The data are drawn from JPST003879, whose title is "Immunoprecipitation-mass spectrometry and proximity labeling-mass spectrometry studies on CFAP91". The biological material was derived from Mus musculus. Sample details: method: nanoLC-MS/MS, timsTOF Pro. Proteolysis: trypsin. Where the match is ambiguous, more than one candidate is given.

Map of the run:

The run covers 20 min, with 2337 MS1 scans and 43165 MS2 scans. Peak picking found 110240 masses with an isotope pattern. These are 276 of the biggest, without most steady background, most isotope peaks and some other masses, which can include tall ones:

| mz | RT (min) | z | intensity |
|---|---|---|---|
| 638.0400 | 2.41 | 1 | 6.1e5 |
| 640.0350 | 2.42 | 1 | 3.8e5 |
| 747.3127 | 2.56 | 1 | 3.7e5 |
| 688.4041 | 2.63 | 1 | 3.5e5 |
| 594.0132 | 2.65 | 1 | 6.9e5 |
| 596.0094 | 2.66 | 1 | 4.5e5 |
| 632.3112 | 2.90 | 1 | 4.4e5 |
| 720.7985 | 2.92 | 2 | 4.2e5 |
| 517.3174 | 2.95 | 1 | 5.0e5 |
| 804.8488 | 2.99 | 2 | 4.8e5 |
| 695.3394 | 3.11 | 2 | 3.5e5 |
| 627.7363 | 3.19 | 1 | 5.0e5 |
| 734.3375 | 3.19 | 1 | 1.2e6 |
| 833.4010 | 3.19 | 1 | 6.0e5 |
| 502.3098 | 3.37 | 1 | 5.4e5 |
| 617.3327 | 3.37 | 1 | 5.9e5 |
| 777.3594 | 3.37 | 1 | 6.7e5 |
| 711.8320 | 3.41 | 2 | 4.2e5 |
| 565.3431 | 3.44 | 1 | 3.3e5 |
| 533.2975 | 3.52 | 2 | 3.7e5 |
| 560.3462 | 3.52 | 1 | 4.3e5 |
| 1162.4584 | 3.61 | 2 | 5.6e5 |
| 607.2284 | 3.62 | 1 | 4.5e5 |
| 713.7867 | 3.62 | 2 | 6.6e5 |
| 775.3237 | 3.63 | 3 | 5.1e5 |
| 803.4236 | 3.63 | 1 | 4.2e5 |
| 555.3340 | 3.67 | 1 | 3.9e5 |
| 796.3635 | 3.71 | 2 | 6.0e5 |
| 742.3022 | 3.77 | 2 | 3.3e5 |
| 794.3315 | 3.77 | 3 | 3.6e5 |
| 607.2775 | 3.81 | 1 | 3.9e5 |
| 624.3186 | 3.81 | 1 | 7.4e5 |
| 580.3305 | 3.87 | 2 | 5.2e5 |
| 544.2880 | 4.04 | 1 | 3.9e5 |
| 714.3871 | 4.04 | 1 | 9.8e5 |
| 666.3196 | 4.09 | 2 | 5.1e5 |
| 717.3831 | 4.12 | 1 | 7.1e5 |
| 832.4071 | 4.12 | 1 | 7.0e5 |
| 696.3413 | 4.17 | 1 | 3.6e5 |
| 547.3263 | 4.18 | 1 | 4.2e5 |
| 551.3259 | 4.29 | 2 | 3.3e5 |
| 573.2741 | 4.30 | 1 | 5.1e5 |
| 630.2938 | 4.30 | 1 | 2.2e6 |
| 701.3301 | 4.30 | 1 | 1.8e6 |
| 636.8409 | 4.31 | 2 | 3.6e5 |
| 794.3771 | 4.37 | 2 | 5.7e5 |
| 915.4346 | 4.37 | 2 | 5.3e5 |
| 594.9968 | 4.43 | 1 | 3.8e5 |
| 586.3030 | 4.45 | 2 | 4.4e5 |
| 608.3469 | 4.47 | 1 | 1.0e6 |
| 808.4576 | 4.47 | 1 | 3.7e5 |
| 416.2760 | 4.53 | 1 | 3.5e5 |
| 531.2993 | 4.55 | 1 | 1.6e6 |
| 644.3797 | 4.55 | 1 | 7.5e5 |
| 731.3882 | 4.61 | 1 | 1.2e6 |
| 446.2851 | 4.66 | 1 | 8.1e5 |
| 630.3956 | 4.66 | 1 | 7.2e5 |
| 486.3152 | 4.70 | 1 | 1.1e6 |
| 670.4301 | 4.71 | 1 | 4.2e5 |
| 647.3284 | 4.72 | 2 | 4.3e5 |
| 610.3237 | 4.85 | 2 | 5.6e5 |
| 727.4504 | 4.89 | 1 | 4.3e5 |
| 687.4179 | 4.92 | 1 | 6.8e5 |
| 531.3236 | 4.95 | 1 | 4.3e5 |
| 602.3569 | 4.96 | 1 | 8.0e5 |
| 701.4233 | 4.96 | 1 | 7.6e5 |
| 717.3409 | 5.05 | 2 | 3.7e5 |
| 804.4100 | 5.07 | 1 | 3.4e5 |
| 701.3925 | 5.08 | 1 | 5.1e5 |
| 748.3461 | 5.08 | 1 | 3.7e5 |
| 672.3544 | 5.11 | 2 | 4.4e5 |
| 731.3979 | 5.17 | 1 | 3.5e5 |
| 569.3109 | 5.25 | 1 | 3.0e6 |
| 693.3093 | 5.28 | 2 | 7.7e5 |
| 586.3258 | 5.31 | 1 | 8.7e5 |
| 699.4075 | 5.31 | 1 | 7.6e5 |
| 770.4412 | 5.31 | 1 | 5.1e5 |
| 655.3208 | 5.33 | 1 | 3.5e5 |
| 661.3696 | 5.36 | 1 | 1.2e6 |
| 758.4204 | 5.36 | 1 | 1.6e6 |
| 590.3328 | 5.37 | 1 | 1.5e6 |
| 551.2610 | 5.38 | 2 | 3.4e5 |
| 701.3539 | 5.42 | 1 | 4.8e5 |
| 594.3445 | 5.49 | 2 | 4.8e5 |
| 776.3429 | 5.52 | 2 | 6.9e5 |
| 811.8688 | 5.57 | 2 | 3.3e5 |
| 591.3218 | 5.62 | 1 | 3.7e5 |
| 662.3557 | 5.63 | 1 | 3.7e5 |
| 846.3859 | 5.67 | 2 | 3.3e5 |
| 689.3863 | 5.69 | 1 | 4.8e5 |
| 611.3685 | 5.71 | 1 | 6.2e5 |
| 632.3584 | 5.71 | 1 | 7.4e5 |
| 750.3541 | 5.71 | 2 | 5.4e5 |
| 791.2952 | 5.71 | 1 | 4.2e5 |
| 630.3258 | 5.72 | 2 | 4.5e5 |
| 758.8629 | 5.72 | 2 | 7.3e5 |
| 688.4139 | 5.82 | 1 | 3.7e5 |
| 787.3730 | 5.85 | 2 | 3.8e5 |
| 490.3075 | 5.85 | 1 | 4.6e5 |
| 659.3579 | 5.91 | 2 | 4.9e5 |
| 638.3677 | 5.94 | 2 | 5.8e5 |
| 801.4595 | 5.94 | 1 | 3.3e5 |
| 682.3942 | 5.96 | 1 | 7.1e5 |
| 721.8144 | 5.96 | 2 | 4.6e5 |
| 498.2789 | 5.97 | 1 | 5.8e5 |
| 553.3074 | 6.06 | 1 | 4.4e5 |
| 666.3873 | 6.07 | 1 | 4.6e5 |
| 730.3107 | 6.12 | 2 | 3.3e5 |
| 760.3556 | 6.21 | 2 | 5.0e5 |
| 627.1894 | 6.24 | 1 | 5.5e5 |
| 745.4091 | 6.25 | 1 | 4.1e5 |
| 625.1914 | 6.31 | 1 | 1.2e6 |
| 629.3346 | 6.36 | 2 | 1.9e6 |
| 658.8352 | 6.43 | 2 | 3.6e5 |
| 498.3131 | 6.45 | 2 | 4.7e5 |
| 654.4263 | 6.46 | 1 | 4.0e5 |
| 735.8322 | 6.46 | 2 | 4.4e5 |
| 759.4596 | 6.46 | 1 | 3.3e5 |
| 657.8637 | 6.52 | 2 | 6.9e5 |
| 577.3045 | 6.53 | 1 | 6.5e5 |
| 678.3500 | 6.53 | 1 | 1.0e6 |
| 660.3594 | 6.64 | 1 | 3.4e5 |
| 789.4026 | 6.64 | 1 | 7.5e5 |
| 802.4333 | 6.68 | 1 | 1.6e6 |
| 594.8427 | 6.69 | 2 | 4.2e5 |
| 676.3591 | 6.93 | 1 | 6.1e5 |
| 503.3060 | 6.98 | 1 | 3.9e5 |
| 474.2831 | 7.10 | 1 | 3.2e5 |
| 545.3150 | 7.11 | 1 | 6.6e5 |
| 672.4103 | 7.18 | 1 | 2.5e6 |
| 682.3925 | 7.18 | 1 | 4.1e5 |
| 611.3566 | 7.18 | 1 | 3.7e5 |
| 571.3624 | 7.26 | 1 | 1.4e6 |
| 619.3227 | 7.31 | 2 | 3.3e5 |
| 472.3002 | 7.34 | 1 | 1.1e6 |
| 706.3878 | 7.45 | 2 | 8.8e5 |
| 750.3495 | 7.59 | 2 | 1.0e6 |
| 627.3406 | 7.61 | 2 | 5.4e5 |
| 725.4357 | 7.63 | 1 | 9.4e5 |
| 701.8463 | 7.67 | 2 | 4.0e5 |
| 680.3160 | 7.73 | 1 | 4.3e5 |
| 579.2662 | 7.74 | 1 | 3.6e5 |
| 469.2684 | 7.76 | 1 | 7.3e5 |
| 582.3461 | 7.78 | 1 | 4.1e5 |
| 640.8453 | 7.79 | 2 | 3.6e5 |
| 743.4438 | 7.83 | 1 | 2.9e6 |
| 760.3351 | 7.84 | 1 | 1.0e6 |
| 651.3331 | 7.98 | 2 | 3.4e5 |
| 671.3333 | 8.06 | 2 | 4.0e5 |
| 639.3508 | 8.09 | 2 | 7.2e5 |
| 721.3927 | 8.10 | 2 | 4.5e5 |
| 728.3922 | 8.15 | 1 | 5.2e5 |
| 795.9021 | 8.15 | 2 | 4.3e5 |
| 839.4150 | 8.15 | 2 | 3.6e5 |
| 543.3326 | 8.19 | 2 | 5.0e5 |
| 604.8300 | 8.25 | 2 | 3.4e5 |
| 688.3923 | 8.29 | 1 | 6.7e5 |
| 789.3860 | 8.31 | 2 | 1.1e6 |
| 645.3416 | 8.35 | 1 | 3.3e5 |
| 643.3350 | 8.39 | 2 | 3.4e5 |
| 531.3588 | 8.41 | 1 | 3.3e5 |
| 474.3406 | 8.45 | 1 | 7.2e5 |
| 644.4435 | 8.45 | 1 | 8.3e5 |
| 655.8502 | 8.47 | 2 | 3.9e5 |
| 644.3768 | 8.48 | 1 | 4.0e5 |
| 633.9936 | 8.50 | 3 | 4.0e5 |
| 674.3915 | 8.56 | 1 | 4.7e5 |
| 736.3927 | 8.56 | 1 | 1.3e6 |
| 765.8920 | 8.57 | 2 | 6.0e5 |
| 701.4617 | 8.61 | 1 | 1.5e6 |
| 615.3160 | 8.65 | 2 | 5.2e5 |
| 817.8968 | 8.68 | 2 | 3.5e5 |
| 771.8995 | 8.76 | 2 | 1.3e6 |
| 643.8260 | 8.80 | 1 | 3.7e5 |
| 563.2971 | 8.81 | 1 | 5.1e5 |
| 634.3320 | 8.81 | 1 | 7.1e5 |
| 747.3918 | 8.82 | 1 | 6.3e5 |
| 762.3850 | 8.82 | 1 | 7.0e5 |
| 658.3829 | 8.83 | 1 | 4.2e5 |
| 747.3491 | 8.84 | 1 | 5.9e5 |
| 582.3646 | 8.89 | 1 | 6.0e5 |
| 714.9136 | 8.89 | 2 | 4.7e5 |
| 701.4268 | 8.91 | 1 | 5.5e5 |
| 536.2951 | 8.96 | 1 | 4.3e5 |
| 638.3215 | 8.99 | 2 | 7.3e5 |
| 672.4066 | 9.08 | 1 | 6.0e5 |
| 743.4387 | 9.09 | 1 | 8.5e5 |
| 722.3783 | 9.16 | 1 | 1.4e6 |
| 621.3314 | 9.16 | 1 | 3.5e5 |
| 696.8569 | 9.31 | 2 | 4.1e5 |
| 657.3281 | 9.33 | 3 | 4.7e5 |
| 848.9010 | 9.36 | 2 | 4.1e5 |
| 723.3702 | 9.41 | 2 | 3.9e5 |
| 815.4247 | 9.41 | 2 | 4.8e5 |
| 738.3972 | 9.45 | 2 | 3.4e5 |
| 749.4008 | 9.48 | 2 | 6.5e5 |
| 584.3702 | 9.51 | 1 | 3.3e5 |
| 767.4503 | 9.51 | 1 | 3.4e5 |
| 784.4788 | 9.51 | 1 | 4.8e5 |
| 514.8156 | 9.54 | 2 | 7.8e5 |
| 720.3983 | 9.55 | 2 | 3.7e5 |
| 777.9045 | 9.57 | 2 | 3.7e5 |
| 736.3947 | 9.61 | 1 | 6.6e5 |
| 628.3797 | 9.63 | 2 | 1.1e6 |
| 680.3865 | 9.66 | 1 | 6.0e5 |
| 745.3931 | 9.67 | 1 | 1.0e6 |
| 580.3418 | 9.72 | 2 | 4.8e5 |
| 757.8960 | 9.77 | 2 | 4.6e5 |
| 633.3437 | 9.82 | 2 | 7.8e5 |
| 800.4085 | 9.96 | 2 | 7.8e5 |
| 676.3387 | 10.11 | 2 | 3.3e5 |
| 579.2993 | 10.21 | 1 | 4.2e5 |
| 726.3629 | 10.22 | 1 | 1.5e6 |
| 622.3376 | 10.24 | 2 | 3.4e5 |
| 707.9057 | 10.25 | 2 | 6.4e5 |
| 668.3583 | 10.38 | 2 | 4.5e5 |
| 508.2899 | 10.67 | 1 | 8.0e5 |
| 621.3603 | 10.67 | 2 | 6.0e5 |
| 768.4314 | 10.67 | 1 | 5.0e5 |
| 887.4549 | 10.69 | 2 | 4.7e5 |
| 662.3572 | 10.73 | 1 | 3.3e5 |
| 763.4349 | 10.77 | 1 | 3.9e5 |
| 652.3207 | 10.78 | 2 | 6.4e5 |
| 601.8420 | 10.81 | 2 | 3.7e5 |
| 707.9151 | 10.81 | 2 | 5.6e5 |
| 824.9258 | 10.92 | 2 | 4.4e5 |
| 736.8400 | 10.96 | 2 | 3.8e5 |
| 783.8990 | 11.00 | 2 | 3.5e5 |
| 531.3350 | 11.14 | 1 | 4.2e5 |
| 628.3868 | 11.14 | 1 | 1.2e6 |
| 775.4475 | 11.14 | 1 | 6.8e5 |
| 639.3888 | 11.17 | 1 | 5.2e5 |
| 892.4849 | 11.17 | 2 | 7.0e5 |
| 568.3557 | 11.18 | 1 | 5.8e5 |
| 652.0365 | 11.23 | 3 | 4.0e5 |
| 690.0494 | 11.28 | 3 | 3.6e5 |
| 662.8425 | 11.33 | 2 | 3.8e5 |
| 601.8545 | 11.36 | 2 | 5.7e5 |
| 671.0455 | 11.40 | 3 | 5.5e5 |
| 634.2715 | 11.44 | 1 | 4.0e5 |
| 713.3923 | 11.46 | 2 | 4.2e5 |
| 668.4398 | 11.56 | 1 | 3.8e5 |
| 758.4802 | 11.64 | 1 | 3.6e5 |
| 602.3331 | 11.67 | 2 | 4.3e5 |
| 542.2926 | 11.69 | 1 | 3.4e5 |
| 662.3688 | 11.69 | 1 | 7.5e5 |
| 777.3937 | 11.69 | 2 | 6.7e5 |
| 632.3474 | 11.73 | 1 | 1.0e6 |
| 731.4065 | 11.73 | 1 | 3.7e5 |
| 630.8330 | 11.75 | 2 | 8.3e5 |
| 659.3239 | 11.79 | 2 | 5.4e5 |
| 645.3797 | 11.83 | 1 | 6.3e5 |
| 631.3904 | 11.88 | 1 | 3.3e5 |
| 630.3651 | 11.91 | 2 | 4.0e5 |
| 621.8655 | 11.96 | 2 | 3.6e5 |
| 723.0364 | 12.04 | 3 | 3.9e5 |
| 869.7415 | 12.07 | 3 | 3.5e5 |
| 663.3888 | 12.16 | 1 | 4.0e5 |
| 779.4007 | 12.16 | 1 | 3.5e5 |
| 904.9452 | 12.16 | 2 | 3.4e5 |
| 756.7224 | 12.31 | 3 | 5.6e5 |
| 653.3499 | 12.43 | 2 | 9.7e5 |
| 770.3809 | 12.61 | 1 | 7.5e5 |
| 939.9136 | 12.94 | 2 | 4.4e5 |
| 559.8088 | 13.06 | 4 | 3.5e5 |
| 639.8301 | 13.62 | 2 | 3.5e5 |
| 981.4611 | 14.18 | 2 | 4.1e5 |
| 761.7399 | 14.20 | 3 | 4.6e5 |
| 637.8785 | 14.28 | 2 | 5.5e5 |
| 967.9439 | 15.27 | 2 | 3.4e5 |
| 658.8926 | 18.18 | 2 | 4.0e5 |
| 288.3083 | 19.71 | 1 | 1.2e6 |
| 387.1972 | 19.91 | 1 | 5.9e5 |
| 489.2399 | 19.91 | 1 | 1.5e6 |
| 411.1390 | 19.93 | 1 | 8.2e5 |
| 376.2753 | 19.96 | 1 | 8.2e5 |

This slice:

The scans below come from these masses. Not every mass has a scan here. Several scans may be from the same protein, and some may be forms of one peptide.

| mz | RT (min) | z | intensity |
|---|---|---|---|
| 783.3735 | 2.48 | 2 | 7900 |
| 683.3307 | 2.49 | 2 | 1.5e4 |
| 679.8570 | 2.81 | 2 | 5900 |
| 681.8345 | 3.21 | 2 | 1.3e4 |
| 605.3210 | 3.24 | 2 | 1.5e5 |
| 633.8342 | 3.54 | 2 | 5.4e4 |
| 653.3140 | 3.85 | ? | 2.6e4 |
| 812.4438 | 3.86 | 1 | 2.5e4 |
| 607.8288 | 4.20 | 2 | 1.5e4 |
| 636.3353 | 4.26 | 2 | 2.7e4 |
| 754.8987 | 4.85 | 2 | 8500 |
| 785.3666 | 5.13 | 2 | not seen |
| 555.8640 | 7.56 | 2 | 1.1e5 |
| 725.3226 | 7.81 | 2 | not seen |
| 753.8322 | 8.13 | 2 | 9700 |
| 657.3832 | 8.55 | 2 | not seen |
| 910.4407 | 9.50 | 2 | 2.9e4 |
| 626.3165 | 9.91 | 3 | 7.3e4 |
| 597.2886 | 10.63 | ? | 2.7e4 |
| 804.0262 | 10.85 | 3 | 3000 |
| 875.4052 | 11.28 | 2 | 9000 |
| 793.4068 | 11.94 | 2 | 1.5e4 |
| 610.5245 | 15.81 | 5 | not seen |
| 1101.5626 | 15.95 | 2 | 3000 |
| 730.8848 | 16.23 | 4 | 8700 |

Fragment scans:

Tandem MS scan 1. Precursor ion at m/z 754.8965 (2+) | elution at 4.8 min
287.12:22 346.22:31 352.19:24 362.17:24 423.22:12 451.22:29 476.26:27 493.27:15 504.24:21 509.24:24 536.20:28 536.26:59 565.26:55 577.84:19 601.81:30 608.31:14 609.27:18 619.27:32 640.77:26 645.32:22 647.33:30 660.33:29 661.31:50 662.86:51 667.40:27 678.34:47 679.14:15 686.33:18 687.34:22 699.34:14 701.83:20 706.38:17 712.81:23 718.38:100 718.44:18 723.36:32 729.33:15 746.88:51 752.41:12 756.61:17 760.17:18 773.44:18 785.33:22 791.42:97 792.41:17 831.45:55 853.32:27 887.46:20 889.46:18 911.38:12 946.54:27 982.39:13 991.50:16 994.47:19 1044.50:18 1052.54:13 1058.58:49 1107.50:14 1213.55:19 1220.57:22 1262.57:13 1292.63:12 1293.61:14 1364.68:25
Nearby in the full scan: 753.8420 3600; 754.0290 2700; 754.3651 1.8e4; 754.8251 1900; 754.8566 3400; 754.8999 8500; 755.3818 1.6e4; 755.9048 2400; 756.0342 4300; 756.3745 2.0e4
Sequences that fit:
1) GAH[Carbamidomethyl]QNIIPSSTGAAK 20%
2) [Carbamidomethyl]-GAHQNIIPSSTGAAK 10%
3) something else 70%
Positional isomers that this scan does not fully resolve.
Assigned peaks for the first candidate:
565.26	b5
601.81	b12-H2O++
660.33	b6-H2O
661.31	b6-NH3
678.34	b6
718.38	y8
791.42	b7
831.45	y9
1044.50	b10-H2O
1058.58	y11

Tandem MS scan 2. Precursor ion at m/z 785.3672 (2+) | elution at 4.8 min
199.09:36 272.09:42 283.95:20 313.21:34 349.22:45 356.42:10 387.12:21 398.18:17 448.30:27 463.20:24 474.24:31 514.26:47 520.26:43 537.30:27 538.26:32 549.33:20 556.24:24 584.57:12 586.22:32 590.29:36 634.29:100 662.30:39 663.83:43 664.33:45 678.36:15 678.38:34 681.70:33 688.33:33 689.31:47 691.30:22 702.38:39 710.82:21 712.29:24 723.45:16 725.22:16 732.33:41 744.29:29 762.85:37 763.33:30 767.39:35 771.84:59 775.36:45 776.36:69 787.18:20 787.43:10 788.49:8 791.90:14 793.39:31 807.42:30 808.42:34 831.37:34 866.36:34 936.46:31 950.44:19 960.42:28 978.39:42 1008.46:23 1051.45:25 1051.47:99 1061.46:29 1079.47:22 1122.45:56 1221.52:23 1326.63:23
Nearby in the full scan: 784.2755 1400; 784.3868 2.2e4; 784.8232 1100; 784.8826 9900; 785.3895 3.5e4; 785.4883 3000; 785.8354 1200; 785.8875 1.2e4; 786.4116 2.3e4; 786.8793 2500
Sequences that fit:
1) [Carbamidomethyl]-GEFKDEEETVTTK 60%
2) GE[Carbamidomethyl]FKDEEETVTTK 10%
3) something else 30%
Positional isomers that this scan does not fully resolve.
Assigned peaks for the first candidate:
549.33	y5
590.29	y10++
634.29	b5
663.83	y11++
664.33	y11++ M+1
678.36	y6
763.33	b6
776.36	precursor-H2O++
807.42	y7
936.46	y8
1051.47	y9
1122.45	b9
1221.52	b10
1326.63	y11

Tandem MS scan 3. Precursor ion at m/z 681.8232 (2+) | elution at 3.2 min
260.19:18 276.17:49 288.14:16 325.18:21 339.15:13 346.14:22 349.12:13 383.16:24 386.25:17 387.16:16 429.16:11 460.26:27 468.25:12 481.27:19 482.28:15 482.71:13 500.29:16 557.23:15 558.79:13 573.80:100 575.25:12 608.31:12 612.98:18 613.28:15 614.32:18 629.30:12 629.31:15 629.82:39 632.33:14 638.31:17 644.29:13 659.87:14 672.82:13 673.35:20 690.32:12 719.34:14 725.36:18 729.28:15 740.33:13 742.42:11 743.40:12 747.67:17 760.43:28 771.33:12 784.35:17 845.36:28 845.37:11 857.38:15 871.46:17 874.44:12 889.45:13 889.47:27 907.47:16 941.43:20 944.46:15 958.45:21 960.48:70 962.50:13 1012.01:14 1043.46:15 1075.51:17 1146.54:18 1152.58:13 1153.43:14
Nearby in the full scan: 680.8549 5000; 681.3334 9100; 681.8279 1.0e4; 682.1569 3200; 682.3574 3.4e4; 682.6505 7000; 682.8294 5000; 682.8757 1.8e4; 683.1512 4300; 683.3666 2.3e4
Sequences that fit:
1) SEADAEKNLEEK 99%
Assigned peaks:
614.32	y5-H2O
629.30	y11-H2O++
632.33	y5
638.31	y11++
672.82	precursor-H2O++
742.42	y6-H2O
743.40	y6-NH3
760.43	y6
845.36	b8
871.46	y7-H2O
889.47	y7
941.43	b9-NH3
958.45	b9
960.48	y8
1075.51	y9
1146.54	y10

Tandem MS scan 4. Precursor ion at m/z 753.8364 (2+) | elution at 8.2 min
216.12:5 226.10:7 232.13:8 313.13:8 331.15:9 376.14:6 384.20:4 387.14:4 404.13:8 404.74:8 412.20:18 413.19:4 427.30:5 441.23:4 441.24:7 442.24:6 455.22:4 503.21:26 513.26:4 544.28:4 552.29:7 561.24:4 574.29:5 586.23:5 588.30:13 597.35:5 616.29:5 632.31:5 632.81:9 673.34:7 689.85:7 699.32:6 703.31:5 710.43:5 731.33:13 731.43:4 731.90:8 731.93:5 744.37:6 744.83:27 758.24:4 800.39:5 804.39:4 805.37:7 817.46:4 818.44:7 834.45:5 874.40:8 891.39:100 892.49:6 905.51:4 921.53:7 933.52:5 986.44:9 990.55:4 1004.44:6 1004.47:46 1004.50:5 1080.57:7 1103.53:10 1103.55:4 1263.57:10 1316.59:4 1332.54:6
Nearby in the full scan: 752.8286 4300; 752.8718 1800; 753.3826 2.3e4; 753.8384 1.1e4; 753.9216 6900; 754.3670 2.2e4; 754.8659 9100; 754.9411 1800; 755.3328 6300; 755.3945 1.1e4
Sequences that fit:
1) [Carbamidomethyl]-DAC[Carbamidomethyl]VISSEFHER 40%
2) D[Carbamidomethyl]AC[Carbamidomethyl]VISSEFHER 15%
3) something else 45%
Positional isomers that this scan does not fully resolve.
Assigned peaks for the first candidate:
404.13	b3
552.29	y9++
699.32	y5-H2O
703.31	b6
744.83	precursor-H2O++
891.39	y7
1004.47	y8
1103.55	y9
1263.57	y10
1316.59	y11-H2O
1332.54	b11

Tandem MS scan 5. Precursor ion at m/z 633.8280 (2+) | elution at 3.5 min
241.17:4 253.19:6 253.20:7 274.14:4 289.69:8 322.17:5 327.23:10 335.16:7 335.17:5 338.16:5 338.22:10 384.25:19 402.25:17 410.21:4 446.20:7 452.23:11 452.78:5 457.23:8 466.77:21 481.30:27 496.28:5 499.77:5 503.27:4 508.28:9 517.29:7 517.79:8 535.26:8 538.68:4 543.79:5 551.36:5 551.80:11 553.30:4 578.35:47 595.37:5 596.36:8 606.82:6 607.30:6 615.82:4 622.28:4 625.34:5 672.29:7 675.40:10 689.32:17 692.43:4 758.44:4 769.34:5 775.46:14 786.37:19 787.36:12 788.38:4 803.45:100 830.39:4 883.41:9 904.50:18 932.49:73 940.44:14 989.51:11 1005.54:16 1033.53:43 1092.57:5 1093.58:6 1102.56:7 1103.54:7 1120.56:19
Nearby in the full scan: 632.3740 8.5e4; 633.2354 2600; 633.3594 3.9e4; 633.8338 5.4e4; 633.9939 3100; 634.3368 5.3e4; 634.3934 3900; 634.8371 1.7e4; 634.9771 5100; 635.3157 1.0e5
Sequences that fit:
1) [Carbamidomethyl]-LRGPPPQETSQ 70%
2) something else 30%
Assigned peaks:
517.29	b9++
517.79	b9++ M+1
578.35	b5
672.29	y6-NH3
675.40	b6
689.32	y6
769.34	y7-NH3
775.46	a7
786.37	y7
803.45	b7
883.41	y8
904.50	a8
932.49	b8
940.44	y9
1005.54	a9
1033.53	b9
1102.56	b10-H2O
1103.54	b10-NH3
1120.56	b10

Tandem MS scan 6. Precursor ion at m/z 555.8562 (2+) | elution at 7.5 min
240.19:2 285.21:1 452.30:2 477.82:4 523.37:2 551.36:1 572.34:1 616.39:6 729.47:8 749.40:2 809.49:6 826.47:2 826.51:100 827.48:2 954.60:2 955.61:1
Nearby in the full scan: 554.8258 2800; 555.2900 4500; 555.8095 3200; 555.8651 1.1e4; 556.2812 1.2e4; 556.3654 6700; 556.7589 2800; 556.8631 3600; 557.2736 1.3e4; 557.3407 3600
Sequences that fit:
1) RKIQLLPSR 35%
2) something else 65%
Assigned peaks:
809.49	y7-NH3
826.51	y7
954.60	y8

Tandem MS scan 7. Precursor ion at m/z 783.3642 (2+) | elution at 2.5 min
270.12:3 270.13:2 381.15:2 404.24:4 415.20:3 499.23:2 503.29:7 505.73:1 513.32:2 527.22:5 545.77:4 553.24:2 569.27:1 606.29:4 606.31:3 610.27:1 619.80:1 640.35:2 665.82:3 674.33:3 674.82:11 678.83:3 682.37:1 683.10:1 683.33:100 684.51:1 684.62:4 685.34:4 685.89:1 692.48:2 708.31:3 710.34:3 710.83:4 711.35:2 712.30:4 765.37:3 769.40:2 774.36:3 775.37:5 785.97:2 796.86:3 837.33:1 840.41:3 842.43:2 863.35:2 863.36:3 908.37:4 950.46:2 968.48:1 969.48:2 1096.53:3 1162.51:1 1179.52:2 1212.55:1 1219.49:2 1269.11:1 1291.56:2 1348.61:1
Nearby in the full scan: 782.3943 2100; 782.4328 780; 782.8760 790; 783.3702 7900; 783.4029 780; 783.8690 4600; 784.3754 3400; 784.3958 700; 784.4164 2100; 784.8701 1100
Sequences that fit:
1) AEPGDQQAEHVQEK 99%
Assigned peaks:
503.29	y4
606.29	y10++
640.35	y5
674.33	y12-H2O++
674.82	y12-NH3++
683.33	y12++
708.31	b7-H2O
769.40	y6
774.36	precursor-H2O++
840.41	y7
908.37	b9-H2O
950.46	y8-H2O
968.48	y8
1096.53	y9
1162.51	b11
1348.61	y12-NH3

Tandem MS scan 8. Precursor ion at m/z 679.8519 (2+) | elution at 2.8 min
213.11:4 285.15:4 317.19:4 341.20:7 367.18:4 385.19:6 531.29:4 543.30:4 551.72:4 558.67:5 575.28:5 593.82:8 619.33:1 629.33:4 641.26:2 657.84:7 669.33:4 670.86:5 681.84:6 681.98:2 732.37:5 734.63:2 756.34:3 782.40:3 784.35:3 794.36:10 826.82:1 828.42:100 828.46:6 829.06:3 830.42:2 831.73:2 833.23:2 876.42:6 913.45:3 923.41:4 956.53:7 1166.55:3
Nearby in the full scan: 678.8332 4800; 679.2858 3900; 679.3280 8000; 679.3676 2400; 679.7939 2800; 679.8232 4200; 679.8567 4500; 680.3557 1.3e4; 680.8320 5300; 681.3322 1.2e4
Sequences that fit:
1) TATEKPGVEEAAR 99%
Assigned peaks:
317.19	y3
531.29	b5
575.28	y5
593.82	y11++
629.33	y12++
670.86	precursor-H2O++
828.42	y8
913.45	b9
956.53	y9
1166.55	b12-H2O

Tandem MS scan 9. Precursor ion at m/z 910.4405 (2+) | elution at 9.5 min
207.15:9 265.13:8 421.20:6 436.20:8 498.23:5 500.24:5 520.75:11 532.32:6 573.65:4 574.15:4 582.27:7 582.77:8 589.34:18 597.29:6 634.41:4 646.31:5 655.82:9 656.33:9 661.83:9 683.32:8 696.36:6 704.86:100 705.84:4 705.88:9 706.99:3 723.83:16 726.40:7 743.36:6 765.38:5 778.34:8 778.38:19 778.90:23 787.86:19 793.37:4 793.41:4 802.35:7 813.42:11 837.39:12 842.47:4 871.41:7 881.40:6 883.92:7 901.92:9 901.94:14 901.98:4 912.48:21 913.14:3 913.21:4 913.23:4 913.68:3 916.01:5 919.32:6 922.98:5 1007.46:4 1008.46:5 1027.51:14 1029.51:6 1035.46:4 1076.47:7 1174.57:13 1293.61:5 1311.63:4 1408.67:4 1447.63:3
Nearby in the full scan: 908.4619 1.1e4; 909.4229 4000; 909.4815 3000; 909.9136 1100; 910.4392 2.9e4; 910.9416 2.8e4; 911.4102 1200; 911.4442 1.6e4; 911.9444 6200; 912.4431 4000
Sequences that fit:
1) TYFPHFDVSHGSAQVK 99%
Assigned peaks:
646.31	b5
656.33	y12++
683.32	internal PHFDVS
704.86	y13++
723.83	b13++
726.40	y7
765.38	a6
778.38	y14++
787.86	b14++
793.37	b6
813.42	y8
837.39	b15++
901.92	precursor-NH3++
912.48	y9
1007.46	b8
1027.51	y10
1076.47	b9-H2O
1174.57	y11
1311.63	y12
1408.67	y13

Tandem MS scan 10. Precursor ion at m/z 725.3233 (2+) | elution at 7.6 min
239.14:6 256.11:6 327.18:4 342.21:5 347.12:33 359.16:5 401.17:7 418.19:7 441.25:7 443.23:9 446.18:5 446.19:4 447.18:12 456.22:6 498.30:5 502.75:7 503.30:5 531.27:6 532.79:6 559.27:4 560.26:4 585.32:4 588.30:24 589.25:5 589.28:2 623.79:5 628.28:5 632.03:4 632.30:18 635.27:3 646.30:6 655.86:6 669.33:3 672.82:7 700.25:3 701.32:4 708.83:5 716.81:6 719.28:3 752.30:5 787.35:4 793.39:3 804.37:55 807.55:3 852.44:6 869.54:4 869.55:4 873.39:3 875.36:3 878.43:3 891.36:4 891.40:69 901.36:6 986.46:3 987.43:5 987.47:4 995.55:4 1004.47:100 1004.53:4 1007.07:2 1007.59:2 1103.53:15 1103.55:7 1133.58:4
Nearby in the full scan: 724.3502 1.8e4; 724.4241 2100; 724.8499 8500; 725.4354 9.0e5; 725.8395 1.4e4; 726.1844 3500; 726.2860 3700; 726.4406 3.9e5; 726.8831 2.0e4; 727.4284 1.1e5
Sequences that fit:
1) DAC[Carbamidomethyl]VISSEFHER 99%
Assigned peaks:
446.18	b4
502.75	y8++
559.27	b5
588.30	y4
623.79	y10-NH3++
628.28	b6-H2O
632.30	y10++
646.30	b6
716.81	precursor-NH3++
787.35	y6-NH3
804.37	y6
873.39	y7-H2O
891.40	y7
986.46	y8-H2O
987.47	y8-NH3
1004.47	y8
1103.55	y9

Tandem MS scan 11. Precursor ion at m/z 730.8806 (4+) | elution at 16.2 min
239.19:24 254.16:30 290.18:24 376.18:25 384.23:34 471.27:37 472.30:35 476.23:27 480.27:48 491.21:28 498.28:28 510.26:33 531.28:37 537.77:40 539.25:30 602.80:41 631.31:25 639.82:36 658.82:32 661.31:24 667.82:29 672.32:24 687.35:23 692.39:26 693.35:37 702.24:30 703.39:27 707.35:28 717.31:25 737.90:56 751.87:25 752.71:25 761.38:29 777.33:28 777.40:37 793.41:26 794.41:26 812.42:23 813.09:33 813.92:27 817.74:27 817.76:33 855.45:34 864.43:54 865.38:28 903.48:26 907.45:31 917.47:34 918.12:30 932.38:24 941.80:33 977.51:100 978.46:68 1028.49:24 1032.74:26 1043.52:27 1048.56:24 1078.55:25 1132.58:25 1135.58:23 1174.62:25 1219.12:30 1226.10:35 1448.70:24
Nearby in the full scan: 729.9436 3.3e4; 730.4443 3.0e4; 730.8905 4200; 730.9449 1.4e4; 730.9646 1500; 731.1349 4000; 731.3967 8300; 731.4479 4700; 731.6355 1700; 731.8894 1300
Sequences that fit:
1) VADALANAAGHLDDLPGALSALSDLH[Carbamidomethyl]AHK 15%
2) VADALANAAGHLDDLPGALSALSDLHAH[Carbamidomethyl]K 15%
3) something else 70%
Positional isomers that this scan does not fully resolve.
Assigned peaks for the first candidate:
531.28	y4-H2O
658.82	b14-H2O++
667.82	b14++
777.40	y6
817.76	y24+++
855.45	y25+++
864.43	y7
917.47	y27+++
977.51	y8
1048.56	y9
1135.58	y10
1226.10	y24++

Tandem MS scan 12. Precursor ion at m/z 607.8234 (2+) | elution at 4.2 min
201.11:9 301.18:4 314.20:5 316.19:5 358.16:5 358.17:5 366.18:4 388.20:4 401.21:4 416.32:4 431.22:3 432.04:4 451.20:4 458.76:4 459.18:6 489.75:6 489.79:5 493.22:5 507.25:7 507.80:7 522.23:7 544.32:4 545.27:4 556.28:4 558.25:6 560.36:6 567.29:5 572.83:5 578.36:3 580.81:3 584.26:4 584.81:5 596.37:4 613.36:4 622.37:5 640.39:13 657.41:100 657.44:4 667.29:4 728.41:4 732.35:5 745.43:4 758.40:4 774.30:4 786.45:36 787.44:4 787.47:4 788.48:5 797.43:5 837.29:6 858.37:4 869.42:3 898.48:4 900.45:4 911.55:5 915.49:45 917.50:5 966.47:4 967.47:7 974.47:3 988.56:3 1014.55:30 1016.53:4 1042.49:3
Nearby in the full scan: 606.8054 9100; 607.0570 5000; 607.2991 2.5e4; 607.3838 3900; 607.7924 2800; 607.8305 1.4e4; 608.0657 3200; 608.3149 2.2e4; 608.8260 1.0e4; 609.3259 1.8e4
Sequences that fit:
1) AEVEEPGSLKR 99%
Assigned peaks:
507.80	y9++
558.25	b5
560.36	y5
640.39	y6-NH3
657.41	y6
786.45	y7
898.48	y8-NH3
915.49	y8
1014.55	y9

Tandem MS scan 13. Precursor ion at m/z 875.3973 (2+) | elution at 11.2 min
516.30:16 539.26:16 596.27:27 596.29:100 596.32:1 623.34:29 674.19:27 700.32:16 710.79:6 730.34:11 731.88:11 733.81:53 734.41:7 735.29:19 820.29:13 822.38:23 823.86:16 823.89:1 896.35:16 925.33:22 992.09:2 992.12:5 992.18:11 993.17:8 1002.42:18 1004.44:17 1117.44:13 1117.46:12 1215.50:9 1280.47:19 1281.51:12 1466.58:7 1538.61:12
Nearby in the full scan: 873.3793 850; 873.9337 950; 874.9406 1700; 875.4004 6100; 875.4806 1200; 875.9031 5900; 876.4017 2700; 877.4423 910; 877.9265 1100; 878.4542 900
Sequences that fit:
1) LVAWYDNEYGYSNR 90%
Assigned peaks:
539.26	y4
596.27	y5
730.34	b6-H2O
733.81	y11++
1002.42	y8
1117.46	y9
1466.58	y11

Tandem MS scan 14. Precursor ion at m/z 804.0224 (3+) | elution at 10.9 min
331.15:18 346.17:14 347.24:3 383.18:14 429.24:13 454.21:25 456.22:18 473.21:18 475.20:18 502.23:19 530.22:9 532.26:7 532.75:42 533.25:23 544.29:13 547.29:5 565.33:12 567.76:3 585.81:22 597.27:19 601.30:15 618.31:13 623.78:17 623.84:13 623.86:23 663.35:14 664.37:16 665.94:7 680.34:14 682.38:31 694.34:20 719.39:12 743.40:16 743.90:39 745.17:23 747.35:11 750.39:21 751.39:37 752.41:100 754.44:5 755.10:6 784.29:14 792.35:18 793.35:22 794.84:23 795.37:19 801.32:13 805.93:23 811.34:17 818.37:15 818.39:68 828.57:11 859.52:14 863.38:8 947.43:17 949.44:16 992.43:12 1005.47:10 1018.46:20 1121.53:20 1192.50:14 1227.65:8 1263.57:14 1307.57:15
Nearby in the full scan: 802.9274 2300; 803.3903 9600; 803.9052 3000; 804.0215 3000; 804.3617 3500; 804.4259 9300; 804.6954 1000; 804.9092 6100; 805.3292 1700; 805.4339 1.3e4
Sequences that fit:
1) HPEVEAEAEAEAEAEAEAEAEAK 90%
Assigned peaks:
618.31	y6
747.35	y7
792.35	b7
818.39	y8
863.38	b8
947.43	y9
992.43	b9
1018.46	y10
1192.50	b11

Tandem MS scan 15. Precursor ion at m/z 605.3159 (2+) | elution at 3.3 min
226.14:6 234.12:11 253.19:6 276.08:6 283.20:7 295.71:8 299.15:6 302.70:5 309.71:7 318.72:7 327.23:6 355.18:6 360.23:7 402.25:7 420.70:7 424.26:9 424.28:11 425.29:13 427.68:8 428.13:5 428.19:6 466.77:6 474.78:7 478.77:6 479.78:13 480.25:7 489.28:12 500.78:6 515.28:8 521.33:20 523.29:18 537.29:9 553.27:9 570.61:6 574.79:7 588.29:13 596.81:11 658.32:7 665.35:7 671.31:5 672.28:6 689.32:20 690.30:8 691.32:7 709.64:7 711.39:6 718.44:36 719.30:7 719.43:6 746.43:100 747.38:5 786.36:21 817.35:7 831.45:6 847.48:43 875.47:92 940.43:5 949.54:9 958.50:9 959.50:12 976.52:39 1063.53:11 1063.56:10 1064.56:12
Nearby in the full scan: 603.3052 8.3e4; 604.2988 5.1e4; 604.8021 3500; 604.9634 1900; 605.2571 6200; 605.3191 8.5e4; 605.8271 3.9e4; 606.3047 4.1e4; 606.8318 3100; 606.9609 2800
Sequences that fit:
1) LRGPPPQETSQ 99%
Assigned peaks:
424.26	b4
480.25	b9-NH3++
521.33	b5
596.81	precursor-NH3++
671.31	y6-H2O
672.28	y6-NH3
689.32	y6
746.43	b7
786.36	y7
847.48	a8
875.47	b8
940.43	y9
958.50	b9-H2O
959.50	b9-NH3
976.52	b9
1063.56	b10
1064.56	b10 M+1

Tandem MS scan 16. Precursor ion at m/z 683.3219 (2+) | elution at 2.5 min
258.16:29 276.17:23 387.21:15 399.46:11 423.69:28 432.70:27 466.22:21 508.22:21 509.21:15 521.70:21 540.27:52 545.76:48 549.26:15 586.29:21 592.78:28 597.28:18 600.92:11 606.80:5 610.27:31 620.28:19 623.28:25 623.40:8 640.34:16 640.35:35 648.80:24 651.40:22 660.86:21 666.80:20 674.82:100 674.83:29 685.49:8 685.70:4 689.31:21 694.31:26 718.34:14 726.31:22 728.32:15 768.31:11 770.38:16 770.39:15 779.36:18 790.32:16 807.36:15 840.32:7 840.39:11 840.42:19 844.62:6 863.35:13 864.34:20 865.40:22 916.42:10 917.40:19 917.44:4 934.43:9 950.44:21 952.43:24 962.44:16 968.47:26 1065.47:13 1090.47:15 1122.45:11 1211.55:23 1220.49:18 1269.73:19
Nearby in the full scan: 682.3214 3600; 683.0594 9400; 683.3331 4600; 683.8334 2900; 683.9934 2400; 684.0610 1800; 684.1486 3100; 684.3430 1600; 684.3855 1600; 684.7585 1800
Relative to scan 7, the neutral mass is about 200.08 Da lighter. The two peak together, so the shorter may have broken off the longer in the ion source. Shared peaks include scan 7's y5, y7 and y8. Shifted by that mass: that scan's b11 to 962.44 (b9 here).
Sequences that fit:
1) PGDQQAEHVQEK 99%
Assigned peaks:
508.22	b5-H2O
597.28	y10-H2O++
610.27	b11++
640.34	y5
674.82	precursor-NH3++
726.31	b7
840.42	y7
863.35	b8
934.43	a9
962.44	b9
968.47	y8
1090.47	b10
1211.55	y10

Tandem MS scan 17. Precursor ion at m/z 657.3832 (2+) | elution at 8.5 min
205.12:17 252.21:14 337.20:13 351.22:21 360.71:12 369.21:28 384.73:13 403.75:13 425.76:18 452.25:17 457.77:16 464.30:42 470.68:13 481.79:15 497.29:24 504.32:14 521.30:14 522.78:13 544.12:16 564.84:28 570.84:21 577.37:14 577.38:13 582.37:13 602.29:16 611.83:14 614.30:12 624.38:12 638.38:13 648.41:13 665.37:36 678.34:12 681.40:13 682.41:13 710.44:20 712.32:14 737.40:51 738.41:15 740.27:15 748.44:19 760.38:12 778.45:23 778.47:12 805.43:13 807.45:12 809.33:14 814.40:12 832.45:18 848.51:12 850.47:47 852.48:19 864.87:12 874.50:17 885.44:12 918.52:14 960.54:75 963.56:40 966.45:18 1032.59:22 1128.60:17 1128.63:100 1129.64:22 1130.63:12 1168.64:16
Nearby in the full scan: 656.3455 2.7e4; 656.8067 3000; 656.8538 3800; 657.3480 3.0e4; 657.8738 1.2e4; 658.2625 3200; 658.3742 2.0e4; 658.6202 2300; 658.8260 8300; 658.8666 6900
Sequences that fit:
1) [Carbamidomethyl]-KPAPSQALLFGK 50%
2) K[Carbamidomethyl]PAPSQALLFGK 40%
Positional isomers that this scan does not fully resolve.
Assigned peaks for the first candidate:
577.37	y5
648.41	y6
737.40	b7
832.45	b8-H2O
850.47	b8
960.54	y9
963.56	b9
1128.63	y11

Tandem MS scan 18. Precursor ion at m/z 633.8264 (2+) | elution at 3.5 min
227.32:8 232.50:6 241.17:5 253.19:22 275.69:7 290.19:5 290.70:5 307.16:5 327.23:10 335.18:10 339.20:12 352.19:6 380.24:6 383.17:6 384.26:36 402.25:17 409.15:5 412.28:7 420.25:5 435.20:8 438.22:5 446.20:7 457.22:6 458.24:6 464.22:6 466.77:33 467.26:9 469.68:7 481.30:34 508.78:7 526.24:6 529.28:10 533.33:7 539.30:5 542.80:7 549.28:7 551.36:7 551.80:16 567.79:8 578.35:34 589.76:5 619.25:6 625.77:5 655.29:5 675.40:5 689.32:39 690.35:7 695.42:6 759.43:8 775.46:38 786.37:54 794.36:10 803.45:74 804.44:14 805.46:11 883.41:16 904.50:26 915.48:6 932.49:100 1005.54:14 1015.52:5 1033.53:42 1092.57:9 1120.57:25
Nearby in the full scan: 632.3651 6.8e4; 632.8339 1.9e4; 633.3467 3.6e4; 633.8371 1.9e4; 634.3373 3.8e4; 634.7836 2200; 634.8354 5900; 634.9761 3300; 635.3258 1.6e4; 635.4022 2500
Relative to scan 15, this peptide measures about 57.02 Da heavier. Shared peaks include that scan's y6 and y7. Shifted by that mass: that scan's b5 to 578.35, b7 to 803.45, b8 to 932.49, b9 to 1033.53, b10 to 1120.57.
Sequences that fit:
1) [Carbamidomethyl]-LRGPPPQETSQ 65%
2) something else 35%
Assigned peaks:
458.24	b8-NH3++
578.35	b5
675.40	b6
689.32	y6
775.46	a7
786.37	y7
803.45	b7
883.41	y8
904.50	a8
915.48	b8-NH3
932.49	b8
1015.52	b9-H2O
1033.53	b9
1120.57	b10

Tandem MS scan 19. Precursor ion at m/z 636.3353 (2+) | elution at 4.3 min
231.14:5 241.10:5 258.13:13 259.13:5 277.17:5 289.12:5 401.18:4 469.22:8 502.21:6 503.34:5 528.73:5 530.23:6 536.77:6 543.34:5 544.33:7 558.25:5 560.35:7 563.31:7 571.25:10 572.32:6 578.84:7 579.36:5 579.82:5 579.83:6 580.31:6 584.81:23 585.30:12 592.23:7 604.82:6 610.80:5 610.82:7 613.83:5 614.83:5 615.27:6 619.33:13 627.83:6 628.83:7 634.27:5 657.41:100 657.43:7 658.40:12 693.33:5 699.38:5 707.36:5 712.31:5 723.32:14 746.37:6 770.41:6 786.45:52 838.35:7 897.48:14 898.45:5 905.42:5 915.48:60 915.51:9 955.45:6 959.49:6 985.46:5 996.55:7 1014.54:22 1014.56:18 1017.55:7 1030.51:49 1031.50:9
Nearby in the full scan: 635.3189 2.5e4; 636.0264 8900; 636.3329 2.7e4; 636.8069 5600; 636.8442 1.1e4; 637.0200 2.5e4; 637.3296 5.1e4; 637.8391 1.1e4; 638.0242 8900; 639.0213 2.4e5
Relative to scan 12, the neutral mass is about 57.02 Da heavier. Shared peaks include that scan's y5, y6, y7, y8 and y9. Moved by the same mass: that scan's b5 to 615.27.
Sequences that fit:
1) [Carbamidomethyl]-AEVEEPGSLKR 65%
2) something else 35%
Assigned peaks:
560.35	y5
615.27	b5
627.83	precursor-NH3++
657.41	y6
712.31	b6
786.45	y7
838.35	b8-H2O
897.48	y8-H2O
898.45	y8-NH3
915.48	y8
996.55	y9-H2O
1014.56	y9

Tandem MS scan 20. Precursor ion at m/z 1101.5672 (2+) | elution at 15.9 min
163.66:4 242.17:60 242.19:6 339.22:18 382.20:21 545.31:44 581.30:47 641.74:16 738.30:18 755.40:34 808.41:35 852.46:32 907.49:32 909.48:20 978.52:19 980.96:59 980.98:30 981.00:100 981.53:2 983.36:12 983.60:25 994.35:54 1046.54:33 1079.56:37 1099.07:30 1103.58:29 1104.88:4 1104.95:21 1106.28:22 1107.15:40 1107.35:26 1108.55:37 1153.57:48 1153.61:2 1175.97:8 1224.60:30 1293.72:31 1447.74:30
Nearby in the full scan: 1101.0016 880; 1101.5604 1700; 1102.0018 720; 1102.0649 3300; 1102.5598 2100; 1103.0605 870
Sequences that fit:
1) [Carbamidomethyl]-LAPITSDPTEAAAVGAVEASFK 35%
2) something else 65%
Assigned peaks:
581.30	y5
755.40	b7
808.41	y8
852.46	b8
907.49	y9
978.52	y10
981.00	y20++
1103.58	y12-NH3
1153.57	b11
1224.60	b12
1447.74	y15

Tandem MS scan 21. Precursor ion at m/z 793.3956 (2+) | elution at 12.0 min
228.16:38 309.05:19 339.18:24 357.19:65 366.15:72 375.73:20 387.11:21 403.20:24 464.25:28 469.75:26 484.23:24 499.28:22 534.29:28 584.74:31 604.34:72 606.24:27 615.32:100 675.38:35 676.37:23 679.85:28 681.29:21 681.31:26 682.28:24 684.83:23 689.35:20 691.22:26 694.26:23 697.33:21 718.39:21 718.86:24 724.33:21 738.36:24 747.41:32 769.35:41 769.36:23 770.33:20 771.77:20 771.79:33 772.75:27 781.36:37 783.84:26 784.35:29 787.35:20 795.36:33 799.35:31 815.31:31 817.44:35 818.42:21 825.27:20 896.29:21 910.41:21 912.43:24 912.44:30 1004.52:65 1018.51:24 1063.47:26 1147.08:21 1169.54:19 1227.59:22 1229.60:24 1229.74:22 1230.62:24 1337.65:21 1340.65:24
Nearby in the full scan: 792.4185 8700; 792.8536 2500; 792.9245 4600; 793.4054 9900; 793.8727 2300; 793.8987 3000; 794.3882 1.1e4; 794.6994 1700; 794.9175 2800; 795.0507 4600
Sequences that fit:
1) NLEPEWAAAATE[Carbamidomethyl]VK 25%
2) something else 75%
Assigned peaks:
604.34	y5
615.32	y11++
675.38	y6
769.35	b6
817.44	y8
1229.60	y11
1340.65	y12-H2O

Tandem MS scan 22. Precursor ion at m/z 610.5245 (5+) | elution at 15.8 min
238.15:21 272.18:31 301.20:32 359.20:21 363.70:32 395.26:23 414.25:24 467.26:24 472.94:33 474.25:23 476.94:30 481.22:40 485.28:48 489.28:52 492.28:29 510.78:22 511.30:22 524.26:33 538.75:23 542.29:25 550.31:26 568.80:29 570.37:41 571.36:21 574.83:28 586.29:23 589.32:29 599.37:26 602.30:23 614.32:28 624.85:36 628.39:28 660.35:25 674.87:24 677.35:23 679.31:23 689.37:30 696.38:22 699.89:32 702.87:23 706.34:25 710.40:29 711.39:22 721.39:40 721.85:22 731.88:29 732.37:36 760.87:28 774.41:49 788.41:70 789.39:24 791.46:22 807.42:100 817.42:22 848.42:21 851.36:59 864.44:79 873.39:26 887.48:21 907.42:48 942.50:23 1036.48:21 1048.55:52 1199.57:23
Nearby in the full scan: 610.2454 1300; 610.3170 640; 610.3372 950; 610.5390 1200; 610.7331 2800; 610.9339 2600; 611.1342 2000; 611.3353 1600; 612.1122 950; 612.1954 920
Sequences that fit: no reliable match

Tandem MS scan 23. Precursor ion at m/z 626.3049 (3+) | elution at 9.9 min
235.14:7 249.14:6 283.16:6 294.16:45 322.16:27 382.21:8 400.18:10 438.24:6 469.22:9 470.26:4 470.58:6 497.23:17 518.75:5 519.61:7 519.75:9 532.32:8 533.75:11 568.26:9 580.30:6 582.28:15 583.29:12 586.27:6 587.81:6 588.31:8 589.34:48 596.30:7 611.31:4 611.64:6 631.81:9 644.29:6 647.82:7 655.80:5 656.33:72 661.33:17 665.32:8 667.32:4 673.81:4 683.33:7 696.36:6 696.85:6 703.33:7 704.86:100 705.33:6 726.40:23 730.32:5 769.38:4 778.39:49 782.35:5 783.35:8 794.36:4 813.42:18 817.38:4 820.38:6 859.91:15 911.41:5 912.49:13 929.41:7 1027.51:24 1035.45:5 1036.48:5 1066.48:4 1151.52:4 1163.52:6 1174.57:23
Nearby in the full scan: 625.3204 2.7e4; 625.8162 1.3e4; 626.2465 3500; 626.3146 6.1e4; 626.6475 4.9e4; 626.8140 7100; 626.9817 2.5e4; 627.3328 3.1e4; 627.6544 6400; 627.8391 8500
Relative to scan 9, this peptide measures about 57.03 Da heavier. Recurring here: that scan's y7, y8, y9, y10, y11, y12++, y13++ and y14++. Shifted by that mass: that scan's b5 to 703.33.
Sequences that fit:
1) [Carbamidomethyl]-TYFPHFDVSHGSAQVK 85%
2) something else 15%
Assigned peaks:
587.81	y11++
588.31	y11++ M+1
647.82	y12-NH3++
656.33	y12++
703.33	b5
704.86	y13++
726.40	y7
769.38	y14-H2O++
778.39	y14++
813.42	y8
859.91	y15++
912.49	y9
1027.51	y10
1151.52	b9
1174.57	y11

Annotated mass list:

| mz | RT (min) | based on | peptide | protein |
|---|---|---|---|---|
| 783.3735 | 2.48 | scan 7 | AEPGDQQAEHVQEK | Hdgfl1 |
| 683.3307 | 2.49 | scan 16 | PGDQQAEHVQEK | Hdgfl1 |
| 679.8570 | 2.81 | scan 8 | TATEKPGVEEAAR | Fdxr |
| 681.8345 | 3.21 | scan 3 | SEADAEKNLEEK | Ncl |
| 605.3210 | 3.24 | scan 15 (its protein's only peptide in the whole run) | LRGPPPQETSQ | Myh11 (rests on one peptide) |
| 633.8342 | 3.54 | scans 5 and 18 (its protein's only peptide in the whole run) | [Carbamidomethyl]-LRGPPPQETSQ (uncertain) | Myh11, if the peptide is right (rests on one peptide) |
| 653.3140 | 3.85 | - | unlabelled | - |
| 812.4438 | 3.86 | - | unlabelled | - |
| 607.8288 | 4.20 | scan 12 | AEVEEPGSLKR | Hdgfl1 |
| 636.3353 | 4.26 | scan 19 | [Carbamidomethyl]-AEVEEPGSLKR (uncertain) | Hdgfl1, if the peptide is right |
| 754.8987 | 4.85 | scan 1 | GAH[Carbamidomethyl]QNIIPSSTGAAK (only a guess) | Gapdhs, if the peptide is right |
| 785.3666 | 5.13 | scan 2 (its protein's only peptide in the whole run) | [Carbamidomethyl]-GEFKDEEETVTTK (uncertain) | Clint1, if the peptide is right (rests on one peptide) |
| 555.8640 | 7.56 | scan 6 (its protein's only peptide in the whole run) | RKIQLLPSR (only a guess) | Pom121, if the peptide is right (rests on one peptide) |
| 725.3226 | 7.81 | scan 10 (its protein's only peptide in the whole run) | DAC[Carbamidomethyl]VISSEFHER | Tm9sf2 (rests on one peptide) |
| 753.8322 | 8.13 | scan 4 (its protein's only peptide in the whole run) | [Carbamidomethyl]-DAC[Carbamidomethyl]VISSEFHER (only a guess) | Tm9sf2, if the peptide is right (rests on one peptide) |
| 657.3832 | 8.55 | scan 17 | [Carbamidomethyl]-KPAPSQALLFGK (site uncertain) | Bcat2 |
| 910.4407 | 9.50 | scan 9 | TYFPHFDVSHGSAQVK | Hba (or a close relative) |
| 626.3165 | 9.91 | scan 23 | [Carbamidomethyl]-TYFPHFDVSHGSAQVK | Hba (or a close relative) |
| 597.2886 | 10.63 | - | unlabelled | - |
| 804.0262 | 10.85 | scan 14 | HPEVEAEAEAEAEAEAEAEAEAK | Hdgfl1 |
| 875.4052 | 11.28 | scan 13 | LVAWYDNEYGYSNR | Gapdhs |
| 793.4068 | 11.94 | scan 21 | NLEPEWAAAATE[Carbamidomethyl]VK (only a guess) | Pdia6, if the peptide is right |
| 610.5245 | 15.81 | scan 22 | unlabelled | - |
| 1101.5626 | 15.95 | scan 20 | [Carbamidomethyl]-LAPITSDPTEAAAVGAVEASFK (only a guess) | Pkm, if the peptide is right |
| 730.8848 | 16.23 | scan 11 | VADALANAAGHLDDLPGALSALSDLH[Carbamidomethyl]AHK (only a guess) | a variant or close relative of Hba, if the peptide is right |

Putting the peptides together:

- Scans 7, 12, 14 and 16: 4 peptides of HDGF like 1 (Hdgfl1, Q2VPR5). These scans cover residues 165-212 of its 283 residues. Scan 19 may belong here too.